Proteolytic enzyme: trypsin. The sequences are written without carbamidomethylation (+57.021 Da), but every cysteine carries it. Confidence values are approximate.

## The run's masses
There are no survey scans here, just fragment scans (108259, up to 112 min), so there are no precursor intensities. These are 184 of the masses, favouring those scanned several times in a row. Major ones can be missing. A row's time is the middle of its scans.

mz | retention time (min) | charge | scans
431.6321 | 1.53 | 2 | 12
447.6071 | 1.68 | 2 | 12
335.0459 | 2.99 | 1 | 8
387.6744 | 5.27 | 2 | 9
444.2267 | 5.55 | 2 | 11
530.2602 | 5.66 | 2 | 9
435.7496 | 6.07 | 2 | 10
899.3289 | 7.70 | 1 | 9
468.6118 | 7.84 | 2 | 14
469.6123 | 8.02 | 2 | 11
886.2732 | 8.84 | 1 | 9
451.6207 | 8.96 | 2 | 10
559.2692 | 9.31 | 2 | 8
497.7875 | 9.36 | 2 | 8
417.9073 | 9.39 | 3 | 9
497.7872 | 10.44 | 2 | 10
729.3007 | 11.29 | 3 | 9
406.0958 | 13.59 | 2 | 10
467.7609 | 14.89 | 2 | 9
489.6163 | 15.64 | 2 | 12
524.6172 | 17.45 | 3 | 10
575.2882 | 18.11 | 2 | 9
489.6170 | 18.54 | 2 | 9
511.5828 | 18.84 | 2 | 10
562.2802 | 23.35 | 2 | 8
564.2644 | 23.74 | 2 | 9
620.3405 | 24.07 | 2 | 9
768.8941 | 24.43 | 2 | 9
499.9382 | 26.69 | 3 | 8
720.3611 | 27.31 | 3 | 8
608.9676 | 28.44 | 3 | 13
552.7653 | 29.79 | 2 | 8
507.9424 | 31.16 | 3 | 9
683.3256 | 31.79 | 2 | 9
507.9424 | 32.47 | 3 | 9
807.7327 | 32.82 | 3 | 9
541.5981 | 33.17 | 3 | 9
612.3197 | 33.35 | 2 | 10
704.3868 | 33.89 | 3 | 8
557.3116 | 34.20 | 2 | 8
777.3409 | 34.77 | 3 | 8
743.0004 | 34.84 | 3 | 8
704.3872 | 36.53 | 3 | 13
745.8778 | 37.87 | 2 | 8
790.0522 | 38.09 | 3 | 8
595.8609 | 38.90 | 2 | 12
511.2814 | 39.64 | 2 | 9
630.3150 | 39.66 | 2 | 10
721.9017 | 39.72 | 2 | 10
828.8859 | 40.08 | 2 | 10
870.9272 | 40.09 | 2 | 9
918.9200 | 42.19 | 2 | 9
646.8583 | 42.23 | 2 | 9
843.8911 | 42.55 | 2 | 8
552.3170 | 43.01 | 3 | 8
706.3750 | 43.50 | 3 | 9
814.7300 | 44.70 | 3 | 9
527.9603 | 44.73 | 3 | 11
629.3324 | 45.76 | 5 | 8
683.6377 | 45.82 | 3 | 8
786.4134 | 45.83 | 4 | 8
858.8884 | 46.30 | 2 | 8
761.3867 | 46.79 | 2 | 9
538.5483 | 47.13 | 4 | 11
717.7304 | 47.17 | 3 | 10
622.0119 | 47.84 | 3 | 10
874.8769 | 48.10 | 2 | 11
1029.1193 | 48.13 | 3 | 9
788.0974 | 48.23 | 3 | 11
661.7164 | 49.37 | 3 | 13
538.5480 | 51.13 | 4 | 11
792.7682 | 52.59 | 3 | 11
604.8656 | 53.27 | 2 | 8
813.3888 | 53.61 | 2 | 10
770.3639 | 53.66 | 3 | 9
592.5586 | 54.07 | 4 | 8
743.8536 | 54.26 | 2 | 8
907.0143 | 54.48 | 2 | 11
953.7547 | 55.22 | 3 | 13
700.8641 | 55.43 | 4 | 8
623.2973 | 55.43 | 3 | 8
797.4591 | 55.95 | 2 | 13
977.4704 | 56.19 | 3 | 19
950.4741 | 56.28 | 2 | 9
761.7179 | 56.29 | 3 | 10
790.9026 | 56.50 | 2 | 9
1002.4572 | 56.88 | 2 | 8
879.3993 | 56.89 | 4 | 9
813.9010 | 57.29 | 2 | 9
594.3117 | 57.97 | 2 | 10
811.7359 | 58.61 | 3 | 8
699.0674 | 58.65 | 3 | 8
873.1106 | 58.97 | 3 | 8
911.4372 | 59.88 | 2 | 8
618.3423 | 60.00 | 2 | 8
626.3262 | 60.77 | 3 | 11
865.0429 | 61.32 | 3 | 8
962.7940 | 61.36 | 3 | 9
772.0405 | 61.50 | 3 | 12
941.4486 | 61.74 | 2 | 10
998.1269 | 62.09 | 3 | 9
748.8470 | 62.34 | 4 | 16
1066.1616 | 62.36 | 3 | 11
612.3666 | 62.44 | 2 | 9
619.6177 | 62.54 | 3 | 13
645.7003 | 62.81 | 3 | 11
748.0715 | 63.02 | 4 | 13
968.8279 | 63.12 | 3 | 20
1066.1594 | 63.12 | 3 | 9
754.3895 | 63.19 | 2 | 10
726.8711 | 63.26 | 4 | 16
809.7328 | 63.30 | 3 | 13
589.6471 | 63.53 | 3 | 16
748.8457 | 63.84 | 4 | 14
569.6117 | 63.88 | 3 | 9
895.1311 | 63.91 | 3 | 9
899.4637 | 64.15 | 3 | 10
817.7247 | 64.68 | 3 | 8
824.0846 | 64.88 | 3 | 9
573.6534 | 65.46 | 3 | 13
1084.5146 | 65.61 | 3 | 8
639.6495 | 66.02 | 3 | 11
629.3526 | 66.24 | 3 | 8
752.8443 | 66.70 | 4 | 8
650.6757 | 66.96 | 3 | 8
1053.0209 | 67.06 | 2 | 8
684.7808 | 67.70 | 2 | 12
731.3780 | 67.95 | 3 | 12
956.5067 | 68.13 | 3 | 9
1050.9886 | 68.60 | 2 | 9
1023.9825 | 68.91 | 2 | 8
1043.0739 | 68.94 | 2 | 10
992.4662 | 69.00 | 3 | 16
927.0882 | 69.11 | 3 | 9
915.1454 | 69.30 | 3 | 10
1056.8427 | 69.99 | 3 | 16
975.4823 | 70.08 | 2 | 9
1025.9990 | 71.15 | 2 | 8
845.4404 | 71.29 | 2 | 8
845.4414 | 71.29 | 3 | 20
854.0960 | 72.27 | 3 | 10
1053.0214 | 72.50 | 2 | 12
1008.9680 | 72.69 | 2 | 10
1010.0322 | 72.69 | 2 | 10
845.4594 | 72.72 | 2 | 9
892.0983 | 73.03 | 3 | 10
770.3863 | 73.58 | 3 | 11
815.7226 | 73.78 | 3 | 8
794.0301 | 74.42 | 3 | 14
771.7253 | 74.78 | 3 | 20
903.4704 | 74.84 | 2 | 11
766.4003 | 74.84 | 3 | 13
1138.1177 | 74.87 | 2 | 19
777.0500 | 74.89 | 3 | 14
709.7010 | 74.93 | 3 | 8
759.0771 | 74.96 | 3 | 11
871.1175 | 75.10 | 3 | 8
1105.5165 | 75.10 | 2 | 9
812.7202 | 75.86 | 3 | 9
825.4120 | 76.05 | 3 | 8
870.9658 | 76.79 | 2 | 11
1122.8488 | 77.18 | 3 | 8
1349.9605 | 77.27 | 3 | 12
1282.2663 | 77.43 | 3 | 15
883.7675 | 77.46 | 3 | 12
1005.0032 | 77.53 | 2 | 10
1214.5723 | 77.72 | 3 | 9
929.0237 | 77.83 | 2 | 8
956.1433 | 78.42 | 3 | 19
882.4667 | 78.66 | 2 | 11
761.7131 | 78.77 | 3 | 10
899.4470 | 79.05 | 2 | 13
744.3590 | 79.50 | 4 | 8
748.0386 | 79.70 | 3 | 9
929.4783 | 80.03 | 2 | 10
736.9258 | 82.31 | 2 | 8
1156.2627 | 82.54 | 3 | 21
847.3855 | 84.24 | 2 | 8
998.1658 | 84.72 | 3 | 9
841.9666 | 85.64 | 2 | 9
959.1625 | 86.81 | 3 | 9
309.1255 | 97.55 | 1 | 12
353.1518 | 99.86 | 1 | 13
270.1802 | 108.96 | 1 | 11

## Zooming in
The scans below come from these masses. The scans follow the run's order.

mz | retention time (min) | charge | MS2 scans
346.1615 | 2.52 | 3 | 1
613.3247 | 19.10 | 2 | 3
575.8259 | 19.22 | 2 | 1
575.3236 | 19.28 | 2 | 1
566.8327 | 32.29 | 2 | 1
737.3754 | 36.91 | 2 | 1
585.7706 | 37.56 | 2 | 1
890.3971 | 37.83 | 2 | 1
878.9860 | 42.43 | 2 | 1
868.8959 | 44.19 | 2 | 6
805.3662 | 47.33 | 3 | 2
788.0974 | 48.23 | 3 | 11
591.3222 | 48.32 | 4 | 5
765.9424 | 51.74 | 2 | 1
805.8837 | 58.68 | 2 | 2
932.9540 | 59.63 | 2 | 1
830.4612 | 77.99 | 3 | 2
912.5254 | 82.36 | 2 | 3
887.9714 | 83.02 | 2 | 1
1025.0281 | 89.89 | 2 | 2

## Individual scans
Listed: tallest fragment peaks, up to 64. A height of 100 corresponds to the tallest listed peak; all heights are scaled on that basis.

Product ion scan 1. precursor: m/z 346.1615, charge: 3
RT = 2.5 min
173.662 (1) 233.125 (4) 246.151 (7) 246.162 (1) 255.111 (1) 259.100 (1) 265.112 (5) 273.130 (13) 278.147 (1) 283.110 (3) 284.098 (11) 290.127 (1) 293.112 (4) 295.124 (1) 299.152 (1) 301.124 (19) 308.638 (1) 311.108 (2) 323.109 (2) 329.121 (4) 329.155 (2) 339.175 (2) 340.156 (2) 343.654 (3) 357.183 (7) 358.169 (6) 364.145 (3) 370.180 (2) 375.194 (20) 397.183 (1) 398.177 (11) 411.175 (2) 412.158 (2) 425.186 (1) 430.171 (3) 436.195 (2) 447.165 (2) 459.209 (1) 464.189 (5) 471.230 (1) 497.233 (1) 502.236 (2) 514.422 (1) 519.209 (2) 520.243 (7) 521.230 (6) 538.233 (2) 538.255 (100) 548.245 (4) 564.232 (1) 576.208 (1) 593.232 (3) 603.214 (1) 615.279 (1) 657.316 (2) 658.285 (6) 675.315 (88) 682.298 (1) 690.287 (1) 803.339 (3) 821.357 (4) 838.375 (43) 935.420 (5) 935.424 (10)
Peak identities:
y2	246.151
int. YH-CO	273.130
int. YE	293.112
int. YH	301.124
y5-H2O²⁺	329.155
precursor-H2O³⁺	340.156
y3-H2O	357.183
y3-NH3	358.169
int. YEA	364.145
y3	375.194
int. PYH	398.177
y6-NH3²⁺	411.175
y7-H2O²⁺	459.209
int. YHY	464.189
y4-H2O	520.243
y4-NH3	521.230
y4	538.255
int. YHYE	593.232
y5-NH3	658.285
y5	675.315
y6	838.375
y7	935.424
Proposed peptide: TPYHYEAR
Posterior probability: 0.99
Not ruled out: none

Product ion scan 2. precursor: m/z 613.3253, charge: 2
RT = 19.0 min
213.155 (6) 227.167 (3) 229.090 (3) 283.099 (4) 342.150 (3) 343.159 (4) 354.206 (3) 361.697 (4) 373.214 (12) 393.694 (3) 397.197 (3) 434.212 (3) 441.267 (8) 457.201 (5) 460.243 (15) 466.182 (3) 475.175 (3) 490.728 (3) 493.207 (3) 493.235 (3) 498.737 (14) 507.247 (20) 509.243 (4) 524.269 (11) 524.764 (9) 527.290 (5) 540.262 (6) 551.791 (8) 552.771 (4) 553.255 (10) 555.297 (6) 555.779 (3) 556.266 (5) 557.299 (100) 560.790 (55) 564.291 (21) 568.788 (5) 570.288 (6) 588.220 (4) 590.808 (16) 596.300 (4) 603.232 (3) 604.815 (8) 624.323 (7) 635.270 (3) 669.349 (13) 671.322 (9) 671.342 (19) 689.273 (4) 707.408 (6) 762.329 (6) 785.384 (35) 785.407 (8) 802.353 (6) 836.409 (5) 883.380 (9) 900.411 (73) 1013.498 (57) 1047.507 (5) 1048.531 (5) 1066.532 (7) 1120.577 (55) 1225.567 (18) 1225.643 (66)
Peak identities:
b2	213.155
int. NN	229.090
int. LDN	343.159
y3	373.214
b4	441.267
int. LDNN	457.201
y4	460.243
y9-NH3²⁺	498.737
y9²⁺	507.247
y5	557.299
precursor-NH3²⁺	604.815
b6	669.349
y6	671.342
y7	785.384
b8-NH3	836.409
y8-NH3	883.380
y8	900.411
y9	1013.498
precursor	1225.643
Proposed peptide: VLLDNNPSPTR
Posterior probability: 0.99
Not ruled out: none

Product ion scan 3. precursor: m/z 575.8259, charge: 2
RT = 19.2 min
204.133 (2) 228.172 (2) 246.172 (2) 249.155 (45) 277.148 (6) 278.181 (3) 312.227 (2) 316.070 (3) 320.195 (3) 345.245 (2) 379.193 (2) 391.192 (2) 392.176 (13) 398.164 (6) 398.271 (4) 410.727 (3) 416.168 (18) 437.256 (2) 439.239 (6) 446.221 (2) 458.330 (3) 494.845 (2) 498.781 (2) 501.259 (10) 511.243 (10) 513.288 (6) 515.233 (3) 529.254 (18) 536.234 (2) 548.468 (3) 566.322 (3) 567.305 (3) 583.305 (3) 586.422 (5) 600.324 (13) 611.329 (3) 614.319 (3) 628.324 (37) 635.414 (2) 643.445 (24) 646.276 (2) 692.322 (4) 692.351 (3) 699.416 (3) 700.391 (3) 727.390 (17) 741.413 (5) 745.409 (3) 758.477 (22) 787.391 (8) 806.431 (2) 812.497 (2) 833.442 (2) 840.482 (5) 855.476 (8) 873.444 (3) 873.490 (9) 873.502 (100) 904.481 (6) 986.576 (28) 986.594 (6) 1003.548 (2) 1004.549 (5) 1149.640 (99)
Peak identities:
y2-H2O	228.172
a2	249.155
int. LVV	312.227
y3	345.245
b3	392.176
y8²⁺	437.256
y4	458.330
precursor-H2O²⁺	566.322
y5	586.422
y6	643.445
b6	692.322
y7	758.477
b7-H2O	787.391
y8-H2O	855.476
y8	873.502
b8	904.481
y9	986.594
b9	1003.548
b9+i	1004.549
precursor	1149.640
Proposed peptide: YIDDGKLVVK via the M+1 peak
Posterior probability: 0.99
Not ruled out: none

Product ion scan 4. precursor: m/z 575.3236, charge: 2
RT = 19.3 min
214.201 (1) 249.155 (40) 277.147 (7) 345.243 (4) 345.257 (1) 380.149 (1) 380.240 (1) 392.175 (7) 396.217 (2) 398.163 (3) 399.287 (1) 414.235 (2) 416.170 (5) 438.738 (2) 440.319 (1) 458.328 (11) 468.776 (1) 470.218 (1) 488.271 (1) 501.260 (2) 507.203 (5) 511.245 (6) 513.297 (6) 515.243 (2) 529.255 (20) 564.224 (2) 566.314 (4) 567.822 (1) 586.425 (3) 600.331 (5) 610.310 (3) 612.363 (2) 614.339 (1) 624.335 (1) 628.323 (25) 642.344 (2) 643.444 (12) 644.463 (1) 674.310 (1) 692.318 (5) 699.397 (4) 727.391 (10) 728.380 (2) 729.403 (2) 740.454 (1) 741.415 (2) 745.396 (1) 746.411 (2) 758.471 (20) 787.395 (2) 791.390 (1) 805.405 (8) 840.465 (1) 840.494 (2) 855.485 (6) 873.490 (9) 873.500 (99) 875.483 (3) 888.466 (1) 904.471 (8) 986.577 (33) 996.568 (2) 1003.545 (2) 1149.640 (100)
Peak identities:
a2	249.155
b2	277.147
y3	345.243
b3	392.175
int. DDGK	416.170
y4-H2O	440.319
y4	458.328
b4	507.203
b5	564.224
precursor-H2O²⁺	566.314
y5	586.425
y6	643.444
b6-H2O	674.310
b6	692.318
y7-H2O	740.454
y7	758.471
b7-H2O	787.395
b7	805.405
y8-H2O	855.485
y8	873.500
b8	904.471
y9	986.577
b9	1003.545
precursor	1149.640
Proposed peptide: YIDDGKLVVK
Posterior probability: 0.99
Not ruled out: none

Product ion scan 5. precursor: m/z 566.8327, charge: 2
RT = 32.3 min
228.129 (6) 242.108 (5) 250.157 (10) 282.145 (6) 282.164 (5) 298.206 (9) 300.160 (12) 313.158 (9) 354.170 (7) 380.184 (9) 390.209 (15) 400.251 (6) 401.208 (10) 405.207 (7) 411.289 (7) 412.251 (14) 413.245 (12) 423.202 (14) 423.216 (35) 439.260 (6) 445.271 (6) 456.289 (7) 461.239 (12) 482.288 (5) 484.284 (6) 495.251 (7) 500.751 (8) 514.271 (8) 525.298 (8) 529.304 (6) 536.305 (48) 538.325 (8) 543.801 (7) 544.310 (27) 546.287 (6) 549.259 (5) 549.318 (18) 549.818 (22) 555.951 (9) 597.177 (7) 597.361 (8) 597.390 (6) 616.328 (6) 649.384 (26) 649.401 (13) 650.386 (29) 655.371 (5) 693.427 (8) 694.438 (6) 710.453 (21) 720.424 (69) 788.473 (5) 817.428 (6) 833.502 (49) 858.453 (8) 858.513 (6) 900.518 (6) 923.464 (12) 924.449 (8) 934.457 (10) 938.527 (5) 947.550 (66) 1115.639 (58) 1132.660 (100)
Peak identities:
b3	300.160
y3-H2O	405.207
int. NIAL	412.251
b4	413.245
y3	423.216
a5	456.289
b5	484.284
y4	536.305
y9²⁺	538.325
b6	597.361
y5	649.384
b7-NH3	693.427
b7	710.453
y6	720.424
y7	833.502
y8	947.550
precursor	1132.660
Proposed peptide: GKNIALIFEK
Posterior probability: 0.90
Not ruled out: GKNIALLFEK (prob. 0.05)
The I/L forms fit the peaks equally well.

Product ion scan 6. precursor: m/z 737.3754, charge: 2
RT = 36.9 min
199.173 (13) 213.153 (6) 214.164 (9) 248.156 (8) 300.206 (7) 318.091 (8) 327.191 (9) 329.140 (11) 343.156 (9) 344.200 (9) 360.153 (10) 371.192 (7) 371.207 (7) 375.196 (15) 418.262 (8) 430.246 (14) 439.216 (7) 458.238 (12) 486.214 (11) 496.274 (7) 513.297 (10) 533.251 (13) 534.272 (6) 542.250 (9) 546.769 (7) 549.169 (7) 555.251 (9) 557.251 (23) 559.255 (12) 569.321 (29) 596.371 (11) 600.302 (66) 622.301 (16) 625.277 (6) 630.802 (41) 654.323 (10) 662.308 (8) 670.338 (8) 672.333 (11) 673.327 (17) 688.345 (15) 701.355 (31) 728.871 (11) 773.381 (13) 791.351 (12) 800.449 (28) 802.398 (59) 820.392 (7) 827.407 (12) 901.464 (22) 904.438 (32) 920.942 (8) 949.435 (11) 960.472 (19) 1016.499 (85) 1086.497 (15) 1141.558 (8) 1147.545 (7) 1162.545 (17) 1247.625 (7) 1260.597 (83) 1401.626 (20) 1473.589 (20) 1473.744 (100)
Peak identities:
int. VIM	344.200
int. IMD	360.153
a5	430.246
b5	458.238
b6-H2O	555.251
y5	600.302
y11-NH3²⁺	622.301
y11²⁺	630.802
b7-H2O	654.323
b7	672.333
y6	701.355
b8	773.381
y7	802.398
y8	901.464
y9	1016.499
y10	1147.545
y11	1260.597
Proposed peptide: GGVIMDVTTPEQAR
Posterior probability: 0.90
Not ruled out: none
Probably mixed in: AADLDAIHDTVHEMAKDEAR (3+), giving b4 371.192, y3 375.196, b5 486.214, b6 557.251, b7 670.338, y7 820.392, y8 949.435, y9 1086.497, y12 1401.626

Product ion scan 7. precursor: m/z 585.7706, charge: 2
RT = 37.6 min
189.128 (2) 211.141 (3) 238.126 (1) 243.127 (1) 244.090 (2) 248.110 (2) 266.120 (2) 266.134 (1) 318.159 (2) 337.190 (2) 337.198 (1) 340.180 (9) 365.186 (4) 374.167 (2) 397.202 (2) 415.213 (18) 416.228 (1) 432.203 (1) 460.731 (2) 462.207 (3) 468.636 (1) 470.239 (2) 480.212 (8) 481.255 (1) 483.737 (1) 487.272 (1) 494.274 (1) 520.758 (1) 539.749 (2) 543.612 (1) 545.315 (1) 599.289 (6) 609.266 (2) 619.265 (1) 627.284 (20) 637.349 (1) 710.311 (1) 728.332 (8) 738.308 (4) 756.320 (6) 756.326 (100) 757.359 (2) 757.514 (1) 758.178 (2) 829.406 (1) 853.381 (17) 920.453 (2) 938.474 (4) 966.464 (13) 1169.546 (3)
Peak identities:
int. PI	211.141
a3	238.126
b3-H2O	248.110
b3	266.120
y3	318.159
a4	337.198
b4	365.186
int. FEP	374.167
y4-H2O	397.202
y4	415.213
b5-H2O	462.207
b5	480.212
b9²⁺	483.737
a6	599.289
b6-H2O	609.266
b6	627.284
a7	728.332
b7-H2O	738.308
b7	756.326
b8	853.381
b9	966.464
Proposed peptide: HGAVDFEPIEG
Posterior probability: 0.99
Not ruled out: none

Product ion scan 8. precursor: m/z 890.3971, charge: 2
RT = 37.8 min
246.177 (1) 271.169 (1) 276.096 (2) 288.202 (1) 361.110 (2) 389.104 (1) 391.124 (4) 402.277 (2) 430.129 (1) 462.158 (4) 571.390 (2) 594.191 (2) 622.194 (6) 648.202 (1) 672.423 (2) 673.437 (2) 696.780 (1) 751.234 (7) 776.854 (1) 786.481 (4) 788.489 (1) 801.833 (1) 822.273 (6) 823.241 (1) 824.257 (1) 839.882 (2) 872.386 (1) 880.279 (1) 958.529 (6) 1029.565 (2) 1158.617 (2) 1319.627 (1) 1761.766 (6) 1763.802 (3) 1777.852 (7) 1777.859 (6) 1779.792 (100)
Peak identities:
y2	288.202
b3	391.124
y5	571.390
b5	622.194
b6	751.234
y7	786.481
b7	822.273
y9	958.529
y10	1029.565
y11	1158.617
precursor	1779.792
Proposed peptide: (carb)-TMDACEAGDNTGLLLR
Posterior probability: 0.85
Not ruled out: none

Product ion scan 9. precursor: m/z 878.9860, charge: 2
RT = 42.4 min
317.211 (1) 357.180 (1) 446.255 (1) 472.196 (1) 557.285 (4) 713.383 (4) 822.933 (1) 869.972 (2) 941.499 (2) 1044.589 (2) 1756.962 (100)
Peak identities:
y4	446.255
b5	557.285
b7	713.383
precursor-H2O²⁺	869.972
b9	941.499
y10	1044.589
precursor	1756.962
Proposed peptide: IKEADGVVEGTVIEAVK
Posterior probability: 0.90
Not ruled out: none

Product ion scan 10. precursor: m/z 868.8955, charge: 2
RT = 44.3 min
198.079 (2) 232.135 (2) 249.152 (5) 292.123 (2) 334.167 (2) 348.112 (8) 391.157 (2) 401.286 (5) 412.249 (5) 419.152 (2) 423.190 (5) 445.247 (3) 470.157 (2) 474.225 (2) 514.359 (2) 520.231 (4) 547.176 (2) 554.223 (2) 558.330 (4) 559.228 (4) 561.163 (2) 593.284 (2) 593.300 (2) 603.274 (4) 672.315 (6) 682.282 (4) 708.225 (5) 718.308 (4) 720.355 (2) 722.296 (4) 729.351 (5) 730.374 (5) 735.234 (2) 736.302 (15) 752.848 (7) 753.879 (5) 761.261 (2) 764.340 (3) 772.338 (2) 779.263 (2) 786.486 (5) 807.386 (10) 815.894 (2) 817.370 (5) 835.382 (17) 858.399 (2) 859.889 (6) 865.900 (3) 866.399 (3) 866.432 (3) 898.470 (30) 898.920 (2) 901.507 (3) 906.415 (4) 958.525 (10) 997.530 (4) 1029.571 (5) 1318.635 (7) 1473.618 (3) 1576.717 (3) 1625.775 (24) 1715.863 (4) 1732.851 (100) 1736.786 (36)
Against scan 8, the neutral mass is about 43.00 Da lighter. The peaks in common include that scan's y7, y9 and y10. Moved by the same mass: that scan's b6 to 708.225, b7 to 779.263.
Peak identities:
y3	401.286
b4	419.152
y4	514.359
b6	708.225
y14²⁺	752.848
b7-H2O	761.261
b7	779.263
y7	786.486
precursor-H2O²⁺	859.889
y8	901.507
y9	958.525
y10	1029.571
y12	1318.635
precursor	1736.786
Proposed peptide: TMDACEAGDNTGLLLR
Posterior probability: 0.90
Not ruled out: none

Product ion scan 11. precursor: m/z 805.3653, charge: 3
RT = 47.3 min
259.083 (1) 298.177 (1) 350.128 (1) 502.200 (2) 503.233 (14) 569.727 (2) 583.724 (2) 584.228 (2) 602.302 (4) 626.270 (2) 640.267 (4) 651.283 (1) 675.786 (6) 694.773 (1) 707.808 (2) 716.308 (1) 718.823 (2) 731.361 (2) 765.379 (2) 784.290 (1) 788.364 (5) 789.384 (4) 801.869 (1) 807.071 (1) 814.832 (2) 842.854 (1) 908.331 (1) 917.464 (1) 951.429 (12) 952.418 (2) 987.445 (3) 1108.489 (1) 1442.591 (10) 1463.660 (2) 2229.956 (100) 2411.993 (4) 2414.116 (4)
Peak identities:
y4	503.233
y5	602.302
b12²⁺	675.786
y7	788.364
y8	951.429
b13	1463.660
y19	2229.956
Proposed peptide: AIPCYGTTHADYIYGEVPCAR
Posterior probability: 0.90
Not ruled out: none

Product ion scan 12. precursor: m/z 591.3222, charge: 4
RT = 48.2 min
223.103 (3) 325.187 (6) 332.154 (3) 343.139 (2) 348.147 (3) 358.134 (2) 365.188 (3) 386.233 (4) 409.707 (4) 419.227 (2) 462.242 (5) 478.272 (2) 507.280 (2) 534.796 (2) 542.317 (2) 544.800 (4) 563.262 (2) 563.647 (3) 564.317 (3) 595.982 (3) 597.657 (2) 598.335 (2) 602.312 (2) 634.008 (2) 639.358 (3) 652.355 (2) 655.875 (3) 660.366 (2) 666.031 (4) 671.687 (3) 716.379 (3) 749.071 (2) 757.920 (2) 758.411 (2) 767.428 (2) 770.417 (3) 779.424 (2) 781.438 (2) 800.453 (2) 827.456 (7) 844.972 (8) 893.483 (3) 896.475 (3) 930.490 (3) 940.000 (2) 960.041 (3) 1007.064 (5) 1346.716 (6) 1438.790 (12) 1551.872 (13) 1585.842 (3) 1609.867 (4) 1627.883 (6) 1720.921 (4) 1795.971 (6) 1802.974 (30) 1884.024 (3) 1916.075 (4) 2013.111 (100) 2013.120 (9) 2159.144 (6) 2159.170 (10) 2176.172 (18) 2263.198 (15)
Peak identities:
int. PIN	325.187
b3-H2O	332.154
int. INH	365.188
y4	386.233
int. PINH	462.242
int. INHI	478.272
y20⁴⁺	544.800
y16³⁺	563.647
y18³⁺	639.358
y15-H2O²⁺	767.428
y9	827.456
y16²⁺	844.972
y17-NH3²⁺	893.483
y19²⁺	1007.064
y14	1438.790
y15	1551.872
y17	1802.974
y18	1916.075
y19	2013.120
y20-NH3	2159.170
y20	2176.172
y21	2263.198
Proposed peptide: VSYPINHIENIVRPVSSAPAAK
Posterior probability: 0.90
Not ruled out: none

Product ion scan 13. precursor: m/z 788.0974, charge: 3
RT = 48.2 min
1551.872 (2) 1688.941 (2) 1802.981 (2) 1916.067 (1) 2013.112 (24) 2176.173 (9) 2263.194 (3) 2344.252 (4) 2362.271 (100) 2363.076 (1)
Same neutral mass as scan 12, at another charge and at about the same time. Shared peaks include scan 12's y15, y17, y18, y19, y20 and y21.
Peak identities:
y15	1551.872
y16	1688.941
y17	1802.981
y18	1916.067
y19	2013.112
y20	2176.173
y21	2263.194
precursor	2362.271
Proposed peptide: VSYPINHIENIVRPVSSAPAAK
Posterior probability: 0.90
Not ruled out: none

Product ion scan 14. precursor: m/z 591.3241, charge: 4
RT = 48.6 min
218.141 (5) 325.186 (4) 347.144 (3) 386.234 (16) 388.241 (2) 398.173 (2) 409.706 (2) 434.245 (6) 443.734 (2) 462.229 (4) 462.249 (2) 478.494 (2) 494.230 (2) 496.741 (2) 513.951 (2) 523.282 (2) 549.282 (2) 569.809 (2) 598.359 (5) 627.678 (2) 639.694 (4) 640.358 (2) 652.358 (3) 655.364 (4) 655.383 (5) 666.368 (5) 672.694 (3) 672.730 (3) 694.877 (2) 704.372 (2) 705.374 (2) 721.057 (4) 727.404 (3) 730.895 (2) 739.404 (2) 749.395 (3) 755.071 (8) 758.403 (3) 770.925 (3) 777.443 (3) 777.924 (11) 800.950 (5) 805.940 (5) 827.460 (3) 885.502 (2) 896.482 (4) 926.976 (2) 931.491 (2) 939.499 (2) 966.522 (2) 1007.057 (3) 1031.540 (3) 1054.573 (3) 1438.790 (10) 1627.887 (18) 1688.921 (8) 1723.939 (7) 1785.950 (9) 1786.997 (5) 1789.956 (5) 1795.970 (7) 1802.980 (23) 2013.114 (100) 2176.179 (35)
Same neutral mass as scan 13, at another charge and at about the same time. The peaks in common include that scan's y16, y17, y19 and y20.
Peak identities:
int. PIN	325.186
y4	386.234
int. NHIE	494.230
y12²⁺	598.359
y13²⁺	655.383
int. PINHIE	704.372
b21³⁺	739.404
y21³⁺	755.071
y9	827.460
y10-NH3	966.522
y19²⁺	1007.057
y14	1438.790
y16	1688.921
y17-NH3	1785.950
y17	1802.980
y19	2013.114
y20	2176.179
Proposed peptide: VSYPINHIENIVRPVSSAPAAK
Posterior probability: 0.99
Not ruled out: none

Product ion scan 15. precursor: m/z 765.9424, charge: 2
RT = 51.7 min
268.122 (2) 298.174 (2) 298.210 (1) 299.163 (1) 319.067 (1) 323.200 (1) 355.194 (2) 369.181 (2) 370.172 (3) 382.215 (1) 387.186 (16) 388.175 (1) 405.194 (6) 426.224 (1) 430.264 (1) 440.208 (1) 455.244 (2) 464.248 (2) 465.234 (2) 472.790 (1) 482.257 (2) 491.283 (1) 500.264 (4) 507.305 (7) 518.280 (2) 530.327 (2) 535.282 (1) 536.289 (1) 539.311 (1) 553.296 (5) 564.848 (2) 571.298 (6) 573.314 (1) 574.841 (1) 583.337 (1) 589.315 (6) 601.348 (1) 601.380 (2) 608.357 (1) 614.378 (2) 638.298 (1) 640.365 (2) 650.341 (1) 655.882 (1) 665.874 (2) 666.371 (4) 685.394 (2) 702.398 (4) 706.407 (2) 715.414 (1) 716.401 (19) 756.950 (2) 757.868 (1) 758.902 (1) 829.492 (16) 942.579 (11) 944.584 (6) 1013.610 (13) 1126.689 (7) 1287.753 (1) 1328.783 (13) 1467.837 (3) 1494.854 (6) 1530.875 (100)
Peak identities:
int. IAL	298.210
b4-H2O	387.186
b4	405.194
b5-H2O	500.264
y9²⁺	507.305
b5	518.280
b6-H2O	571.298
b6	589.315
y5	601.380
y11²⁺	614.378
y12-H2O²⁺	655.882
b7	702.398
y13-H2O²⁺	706.407
y13²⁺	715.414
y6	716.401
precursor-H2O²⁺	756.950
y7	829.492
y8	942.579
y9	1013.610
y10	1126.689
y12	1328.783
precursor	1530.875
Proposed peptide: TTTTIALIDALNKR
Posterior probability: 0.99
Not ruled out: none

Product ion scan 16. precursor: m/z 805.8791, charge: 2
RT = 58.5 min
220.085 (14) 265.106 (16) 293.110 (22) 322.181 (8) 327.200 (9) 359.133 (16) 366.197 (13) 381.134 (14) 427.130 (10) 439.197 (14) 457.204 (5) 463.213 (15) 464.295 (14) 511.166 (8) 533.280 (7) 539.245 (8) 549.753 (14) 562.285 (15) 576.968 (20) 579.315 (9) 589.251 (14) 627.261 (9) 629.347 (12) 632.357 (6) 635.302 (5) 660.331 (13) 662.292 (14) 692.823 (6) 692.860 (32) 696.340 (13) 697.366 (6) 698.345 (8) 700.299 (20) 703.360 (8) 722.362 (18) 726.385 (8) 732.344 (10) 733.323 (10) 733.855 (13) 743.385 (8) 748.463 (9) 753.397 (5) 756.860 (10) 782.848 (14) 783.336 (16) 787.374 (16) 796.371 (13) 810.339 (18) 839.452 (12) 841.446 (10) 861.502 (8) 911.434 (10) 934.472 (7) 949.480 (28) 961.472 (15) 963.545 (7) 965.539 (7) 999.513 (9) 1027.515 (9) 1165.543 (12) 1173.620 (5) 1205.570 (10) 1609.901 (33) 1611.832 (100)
Peak identities:
b2	293.110
b4	463.213
y4	533.280
b5	562.285
y5	632.357
y13-H2O²⁺	732.344
y8	934.472
y11	1205.570
Proposed peptide: EYIGVDACAVNLMR
Posterior probability: 0.80
Not ruled out: none

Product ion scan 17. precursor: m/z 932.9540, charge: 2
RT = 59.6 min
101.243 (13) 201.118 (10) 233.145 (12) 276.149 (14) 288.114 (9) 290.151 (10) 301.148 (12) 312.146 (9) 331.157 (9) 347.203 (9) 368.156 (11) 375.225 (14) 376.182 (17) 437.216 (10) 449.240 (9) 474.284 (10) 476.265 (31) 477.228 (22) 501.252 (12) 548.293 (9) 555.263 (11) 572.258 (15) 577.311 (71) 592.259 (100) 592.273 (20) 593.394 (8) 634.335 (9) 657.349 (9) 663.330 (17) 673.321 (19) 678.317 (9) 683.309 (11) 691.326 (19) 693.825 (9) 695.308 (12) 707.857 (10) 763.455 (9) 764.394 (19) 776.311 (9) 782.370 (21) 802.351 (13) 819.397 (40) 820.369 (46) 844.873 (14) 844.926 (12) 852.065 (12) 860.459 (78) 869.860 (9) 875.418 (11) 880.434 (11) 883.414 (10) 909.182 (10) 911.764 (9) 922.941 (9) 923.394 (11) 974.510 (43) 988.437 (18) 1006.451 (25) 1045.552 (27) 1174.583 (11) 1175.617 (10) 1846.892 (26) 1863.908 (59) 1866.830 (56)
Peak identities:
a2	201.118
y2	276.149
y3	375.225
b3	376.182
y4	476.265
b4	477.228
y5	577.311
b5	592.259
a6	663.330
b6-H2O	673.321
b6	691.326
b7-H2O	802.351
b7	820.369
y8	860.459
y9	974.510
b9-NH3	988.437
y10	1045.552
y11	1174.583
Proposed peptide: DIFTDVEANPSVTTVEK
Posterior probability: 0.99
Not ruled out: none

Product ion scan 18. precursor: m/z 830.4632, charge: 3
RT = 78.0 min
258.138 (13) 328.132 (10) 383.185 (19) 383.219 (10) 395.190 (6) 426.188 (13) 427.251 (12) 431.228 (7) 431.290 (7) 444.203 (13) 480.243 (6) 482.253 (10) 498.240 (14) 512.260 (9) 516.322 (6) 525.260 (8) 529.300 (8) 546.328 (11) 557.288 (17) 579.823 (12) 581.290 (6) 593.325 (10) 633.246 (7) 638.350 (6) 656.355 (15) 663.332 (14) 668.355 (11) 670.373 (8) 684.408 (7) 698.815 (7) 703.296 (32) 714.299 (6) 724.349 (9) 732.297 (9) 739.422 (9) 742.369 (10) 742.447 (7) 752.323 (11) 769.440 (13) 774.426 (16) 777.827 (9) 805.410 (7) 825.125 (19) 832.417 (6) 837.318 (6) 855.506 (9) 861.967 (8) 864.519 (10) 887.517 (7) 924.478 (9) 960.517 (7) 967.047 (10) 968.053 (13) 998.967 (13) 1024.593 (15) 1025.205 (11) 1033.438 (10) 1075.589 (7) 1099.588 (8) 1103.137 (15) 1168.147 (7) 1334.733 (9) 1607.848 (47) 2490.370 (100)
Peak identities:
b5-H2O	426.188
y4	431.290
b5	444.203
y5-NH3	529.300
y5	546.328
b6	557.288
y11-H2O²⁺	579.823
b7-H2O	638.350
b7	656.355
b8	769.440
b9-H2O	864.519
y8	887.517
y19²⁺	967.047
y10	1075.589
y13	1334.733
y16	1607.848
Proposed peptide: VGEGTIVIISSVTGTTSEIVDGVKK
Posterior probability: 0.90
Not ruled out: none

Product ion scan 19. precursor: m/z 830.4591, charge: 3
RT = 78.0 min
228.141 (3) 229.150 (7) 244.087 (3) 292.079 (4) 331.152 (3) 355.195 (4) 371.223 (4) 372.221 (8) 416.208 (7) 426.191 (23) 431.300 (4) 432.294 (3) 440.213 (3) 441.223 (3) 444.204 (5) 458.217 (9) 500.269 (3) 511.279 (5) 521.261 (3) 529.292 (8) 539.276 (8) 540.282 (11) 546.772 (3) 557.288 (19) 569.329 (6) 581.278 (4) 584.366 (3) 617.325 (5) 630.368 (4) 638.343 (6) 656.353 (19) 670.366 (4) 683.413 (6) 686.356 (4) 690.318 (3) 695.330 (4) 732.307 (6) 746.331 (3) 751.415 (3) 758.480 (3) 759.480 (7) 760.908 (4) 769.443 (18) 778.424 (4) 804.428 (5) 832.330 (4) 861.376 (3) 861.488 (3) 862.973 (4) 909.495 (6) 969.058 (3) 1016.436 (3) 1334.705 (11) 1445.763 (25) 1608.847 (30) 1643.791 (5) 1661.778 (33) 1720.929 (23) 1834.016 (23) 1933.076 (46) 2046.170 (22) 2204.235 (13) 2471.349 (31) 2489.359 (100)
Same precursor as scan 18 and at about the same time. Shared peaks include scan 18's b5, b6, b7, b8, y4 and y13.
Peak identities:
y7-NH3²⁺	371.223
b5-H2O	426.191
y4	431.300
b5	444.204
y5-NH3	529.292
b6-H2O	539.276
b6	557.288
b7-H2O	638.343
b7	656.353
y7	758.480
y15²⁺	760.908
b8	769.443
y16²⁺	804.428
y13	1334.705
y17	1720.929
y18	1834.016
y19	1933.076
y20	2046.170
y22	2204.235
precursor	2489.359
Proposed peptide: VGEGTIVIISSVTGTTSEIVDGVKK
Posterior probability: 0.90
Not ruled out: none

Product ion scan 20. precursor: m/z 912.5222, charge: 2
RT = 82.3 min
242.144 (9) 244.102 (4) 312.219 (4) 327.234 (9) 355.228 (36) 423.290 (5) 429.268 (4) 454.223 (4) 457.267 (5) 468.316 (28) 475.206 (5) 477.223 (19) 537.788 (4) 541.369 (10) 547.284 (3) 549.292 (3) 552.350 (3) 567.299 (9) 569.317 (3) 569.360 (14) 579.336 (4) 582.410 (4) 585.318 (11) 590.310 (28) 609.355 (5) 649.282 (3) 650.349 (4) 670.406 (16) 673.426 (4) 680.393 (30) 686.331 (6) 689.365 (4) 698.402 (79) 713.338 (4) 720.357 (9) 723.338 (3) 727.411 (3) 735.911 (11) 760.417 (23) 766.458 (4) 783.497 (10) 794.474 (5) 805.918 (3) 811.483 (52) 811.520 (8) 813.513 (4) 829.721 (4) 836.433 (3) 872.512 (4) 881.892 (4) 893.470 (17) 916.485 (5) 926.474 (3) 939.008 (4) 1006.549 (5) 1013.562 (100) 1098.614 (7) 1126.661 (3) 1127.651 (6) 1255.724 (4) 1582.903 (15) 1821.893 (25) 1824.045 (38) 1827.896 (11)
Peak identities:
b3	242.144
a4	327.234
b4	355.228
b5	468.316
y4	477.223
a6	541.369
b6	569.360
y5	590.310
a7	670.406
b7-H2O	680.393
y6	689.365
b7	698.402
y7	760.417
a8	783.497
b8	811.483
y9	916.485
y10	1013.562
y11	1126.661
y15	1582.903
precursor	1824.045
Proposed peptide: GLAIITEIPGVAVINDTK
Posterior probability: 0.99
Not ruled out: none

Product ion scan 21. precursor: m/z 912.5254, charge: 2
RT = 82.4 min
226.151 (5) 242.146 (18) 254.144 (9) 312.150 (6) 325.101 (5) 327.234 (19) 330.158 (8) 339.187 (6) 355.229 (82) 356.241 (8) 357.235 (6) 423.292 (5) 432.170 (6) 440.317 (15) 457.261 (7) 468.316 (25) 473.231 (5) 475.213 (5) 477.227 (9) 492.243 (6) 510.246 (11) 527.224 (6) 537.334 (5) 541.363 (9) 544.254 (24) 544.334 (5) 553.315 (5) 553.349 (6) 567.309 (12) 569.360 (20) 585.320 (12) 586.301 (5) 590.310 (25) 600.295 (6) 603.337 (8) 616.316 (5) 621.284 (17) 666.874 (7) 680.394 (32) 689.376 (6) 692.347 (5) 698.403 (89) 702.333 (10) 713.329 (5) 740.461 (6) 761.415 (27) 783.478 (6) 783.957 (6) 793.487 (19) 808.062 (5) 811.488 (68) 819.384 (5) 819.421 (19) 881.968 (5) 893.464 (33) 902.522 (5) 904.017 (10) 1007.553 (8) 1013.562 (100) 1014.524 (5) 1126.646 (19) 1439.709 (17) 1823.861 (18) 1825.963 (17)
The same precursor as scan 20 and at about the same time. Shared peaks include scan 20's b6, b7, b8, y4, y5, y6, y10 and y11.
Peak identities:
b3	242.146
a4	327.234
b4	355.229
a5	440.317
int. IITE	457.261
b5	468.316
y4	477.227
int. PGVAVI	537.334
a6	541.363
b6	569.360
y5	590.310
b7-H2O	680.394
y6	689.376
b7	698.403
b8-H2O	793.487
b8	811.488
precursor-NH3²⁺	904.017
y10	1013.562
y11	1126.646
Proposed peptide: GLAIITEIPGVAVINDTK
Posterior probability: 0.99
Not ruled out: none

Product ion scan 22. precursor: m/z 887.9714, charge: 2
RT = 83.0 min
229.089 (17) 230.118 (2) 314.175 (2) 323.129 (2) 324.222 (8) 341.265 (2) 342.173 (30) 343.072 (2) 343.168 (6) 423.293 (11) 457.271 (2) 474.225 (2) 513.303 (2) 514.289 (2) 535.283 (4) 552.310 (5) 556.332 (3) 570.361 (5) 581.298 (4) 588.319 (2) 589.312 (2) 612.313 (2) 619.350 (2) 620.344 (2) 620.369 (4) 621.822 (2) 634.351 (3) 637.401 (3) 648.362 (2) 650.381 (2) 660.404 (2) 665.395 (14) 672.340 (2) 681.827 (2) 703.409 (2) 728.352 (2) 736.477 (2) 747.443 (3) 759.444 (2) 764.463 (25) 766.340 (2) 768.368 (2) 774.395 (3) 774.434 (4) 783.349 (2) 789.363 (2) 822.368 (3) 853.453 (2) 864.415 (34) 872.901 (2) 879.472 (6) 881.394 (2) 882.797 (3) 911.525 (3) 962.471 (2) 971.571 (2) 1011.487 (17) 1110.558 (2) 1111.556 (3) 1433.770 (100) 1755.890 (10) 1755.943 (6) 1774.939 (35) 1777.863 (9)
Peak identities:
b2	229.089
a3	314.175
b3	342.173
int. PLLV	423.293
b5-NH3	535.283
b5	552.310
int. PLLVF	570.361
y5	581.298
y11²⁺	612.313
a6	637.401
b6-NH3	648.362
b6	665.395
b7-NH3	747.443
b7	764.463
y8	864.415
precursor-NH3²⁺	879.472
b8	911.525
y9	1011.487
y10	1110.558
y13	1433.770
precursor	1774.939
Proposed peptide: NNIPLLVFPADTFASR
Posterior probability: 0.90
Not ruled out: none

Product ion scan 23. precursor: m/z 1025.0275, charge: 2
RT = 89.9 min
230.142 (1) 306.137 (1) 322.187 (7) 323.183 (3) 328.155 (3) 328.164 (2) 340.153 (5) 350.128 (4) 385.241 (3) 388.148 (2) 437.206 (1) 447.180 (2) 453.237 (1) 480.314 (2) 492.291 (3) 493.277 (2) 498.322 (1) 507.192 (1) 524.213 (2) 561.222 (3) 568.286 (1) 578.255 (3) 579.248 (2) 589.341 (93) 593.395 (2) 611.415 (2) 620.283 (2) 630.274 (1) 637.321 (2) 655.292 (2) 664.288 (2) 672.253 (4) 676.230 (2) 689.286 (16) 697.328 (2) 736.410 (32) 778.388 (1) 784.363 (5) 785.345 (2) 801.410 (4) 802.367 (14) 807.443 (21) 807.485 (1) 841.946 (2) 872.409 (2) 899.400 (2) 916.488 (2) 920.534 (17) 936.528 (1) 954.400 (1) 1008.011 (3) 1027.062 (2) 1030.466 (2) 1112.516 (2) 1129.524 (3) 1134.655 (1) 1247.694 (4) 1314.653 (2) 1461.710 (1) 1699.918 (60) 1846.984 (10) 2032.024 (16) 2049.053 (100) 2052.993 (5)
Peak identities:
y2	322.187
b3	350.128
b4	447.180
y4	492.291
b5	561.222
y5	589.341
b6-NH3	672.253
b6	689.286
y6	736.410
b7-H2O	784.363
b7-NH3	785.345
b7	802.367
y7	807.443
y15-NH3²⁺	841.946
b8-NH3	899.400
y8	920.534
b9	1030.466
b10-NH3	1112.516
b10	1129.524
y11	1247.694
y15	1699.918
y16	1846.984
precursor	2049.053
Proposed peptide: SDFPNQINNVLAFPGIFR
Posterior probability: 0.99
Not ruled out: none

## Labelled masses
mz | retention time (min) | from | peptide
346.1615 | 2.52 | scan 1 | TPYHYEAR
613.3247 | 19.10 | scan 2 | VLLDNNPSPTR
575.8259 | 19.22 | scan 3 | YIDDGKLVVK via the M+1 peak
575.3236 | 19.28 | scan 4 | YIDDGKLVVK
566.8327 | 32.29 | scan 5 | GKNIALIFEK
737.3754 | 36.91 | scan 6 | GGVIMDVTTPEQAR
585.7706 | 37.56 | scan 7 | HGAVDFEPIEG
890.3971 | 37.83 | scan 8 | (carb)-TMDACEAGDNTGLLLR
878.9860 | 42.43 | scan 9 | IKEADGVVEGTVIEAVK
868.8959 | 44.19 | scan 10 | TMDACEAGDNTGLLLR
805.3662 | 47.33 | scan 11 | AIPCYGTTHADYIYGEVPCAR
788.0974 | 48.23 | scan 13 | VSYPINHIENIVRPVSSAPAAK
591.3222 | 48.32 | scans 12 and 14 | VSYPINHIENIVRPVSSAPAAK
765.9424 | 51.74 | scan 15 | TTTTIALIDALNKR
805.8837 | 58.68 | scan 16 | EYIGVDACAVNLMR (uncertain)
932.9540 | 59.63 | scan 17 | DIFTDVEANPSVTTVEK
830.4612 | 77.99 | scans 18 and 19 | VGEGTIVIISSVTGTTSEIVDGVKK
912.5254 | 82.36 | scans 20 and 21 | GLAIITEIPGVAVINDTK
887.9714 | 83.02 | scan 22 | NNIPLLVFPADTFASR
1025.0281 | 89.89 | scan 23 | SDFPNQINNVLAFPGIFR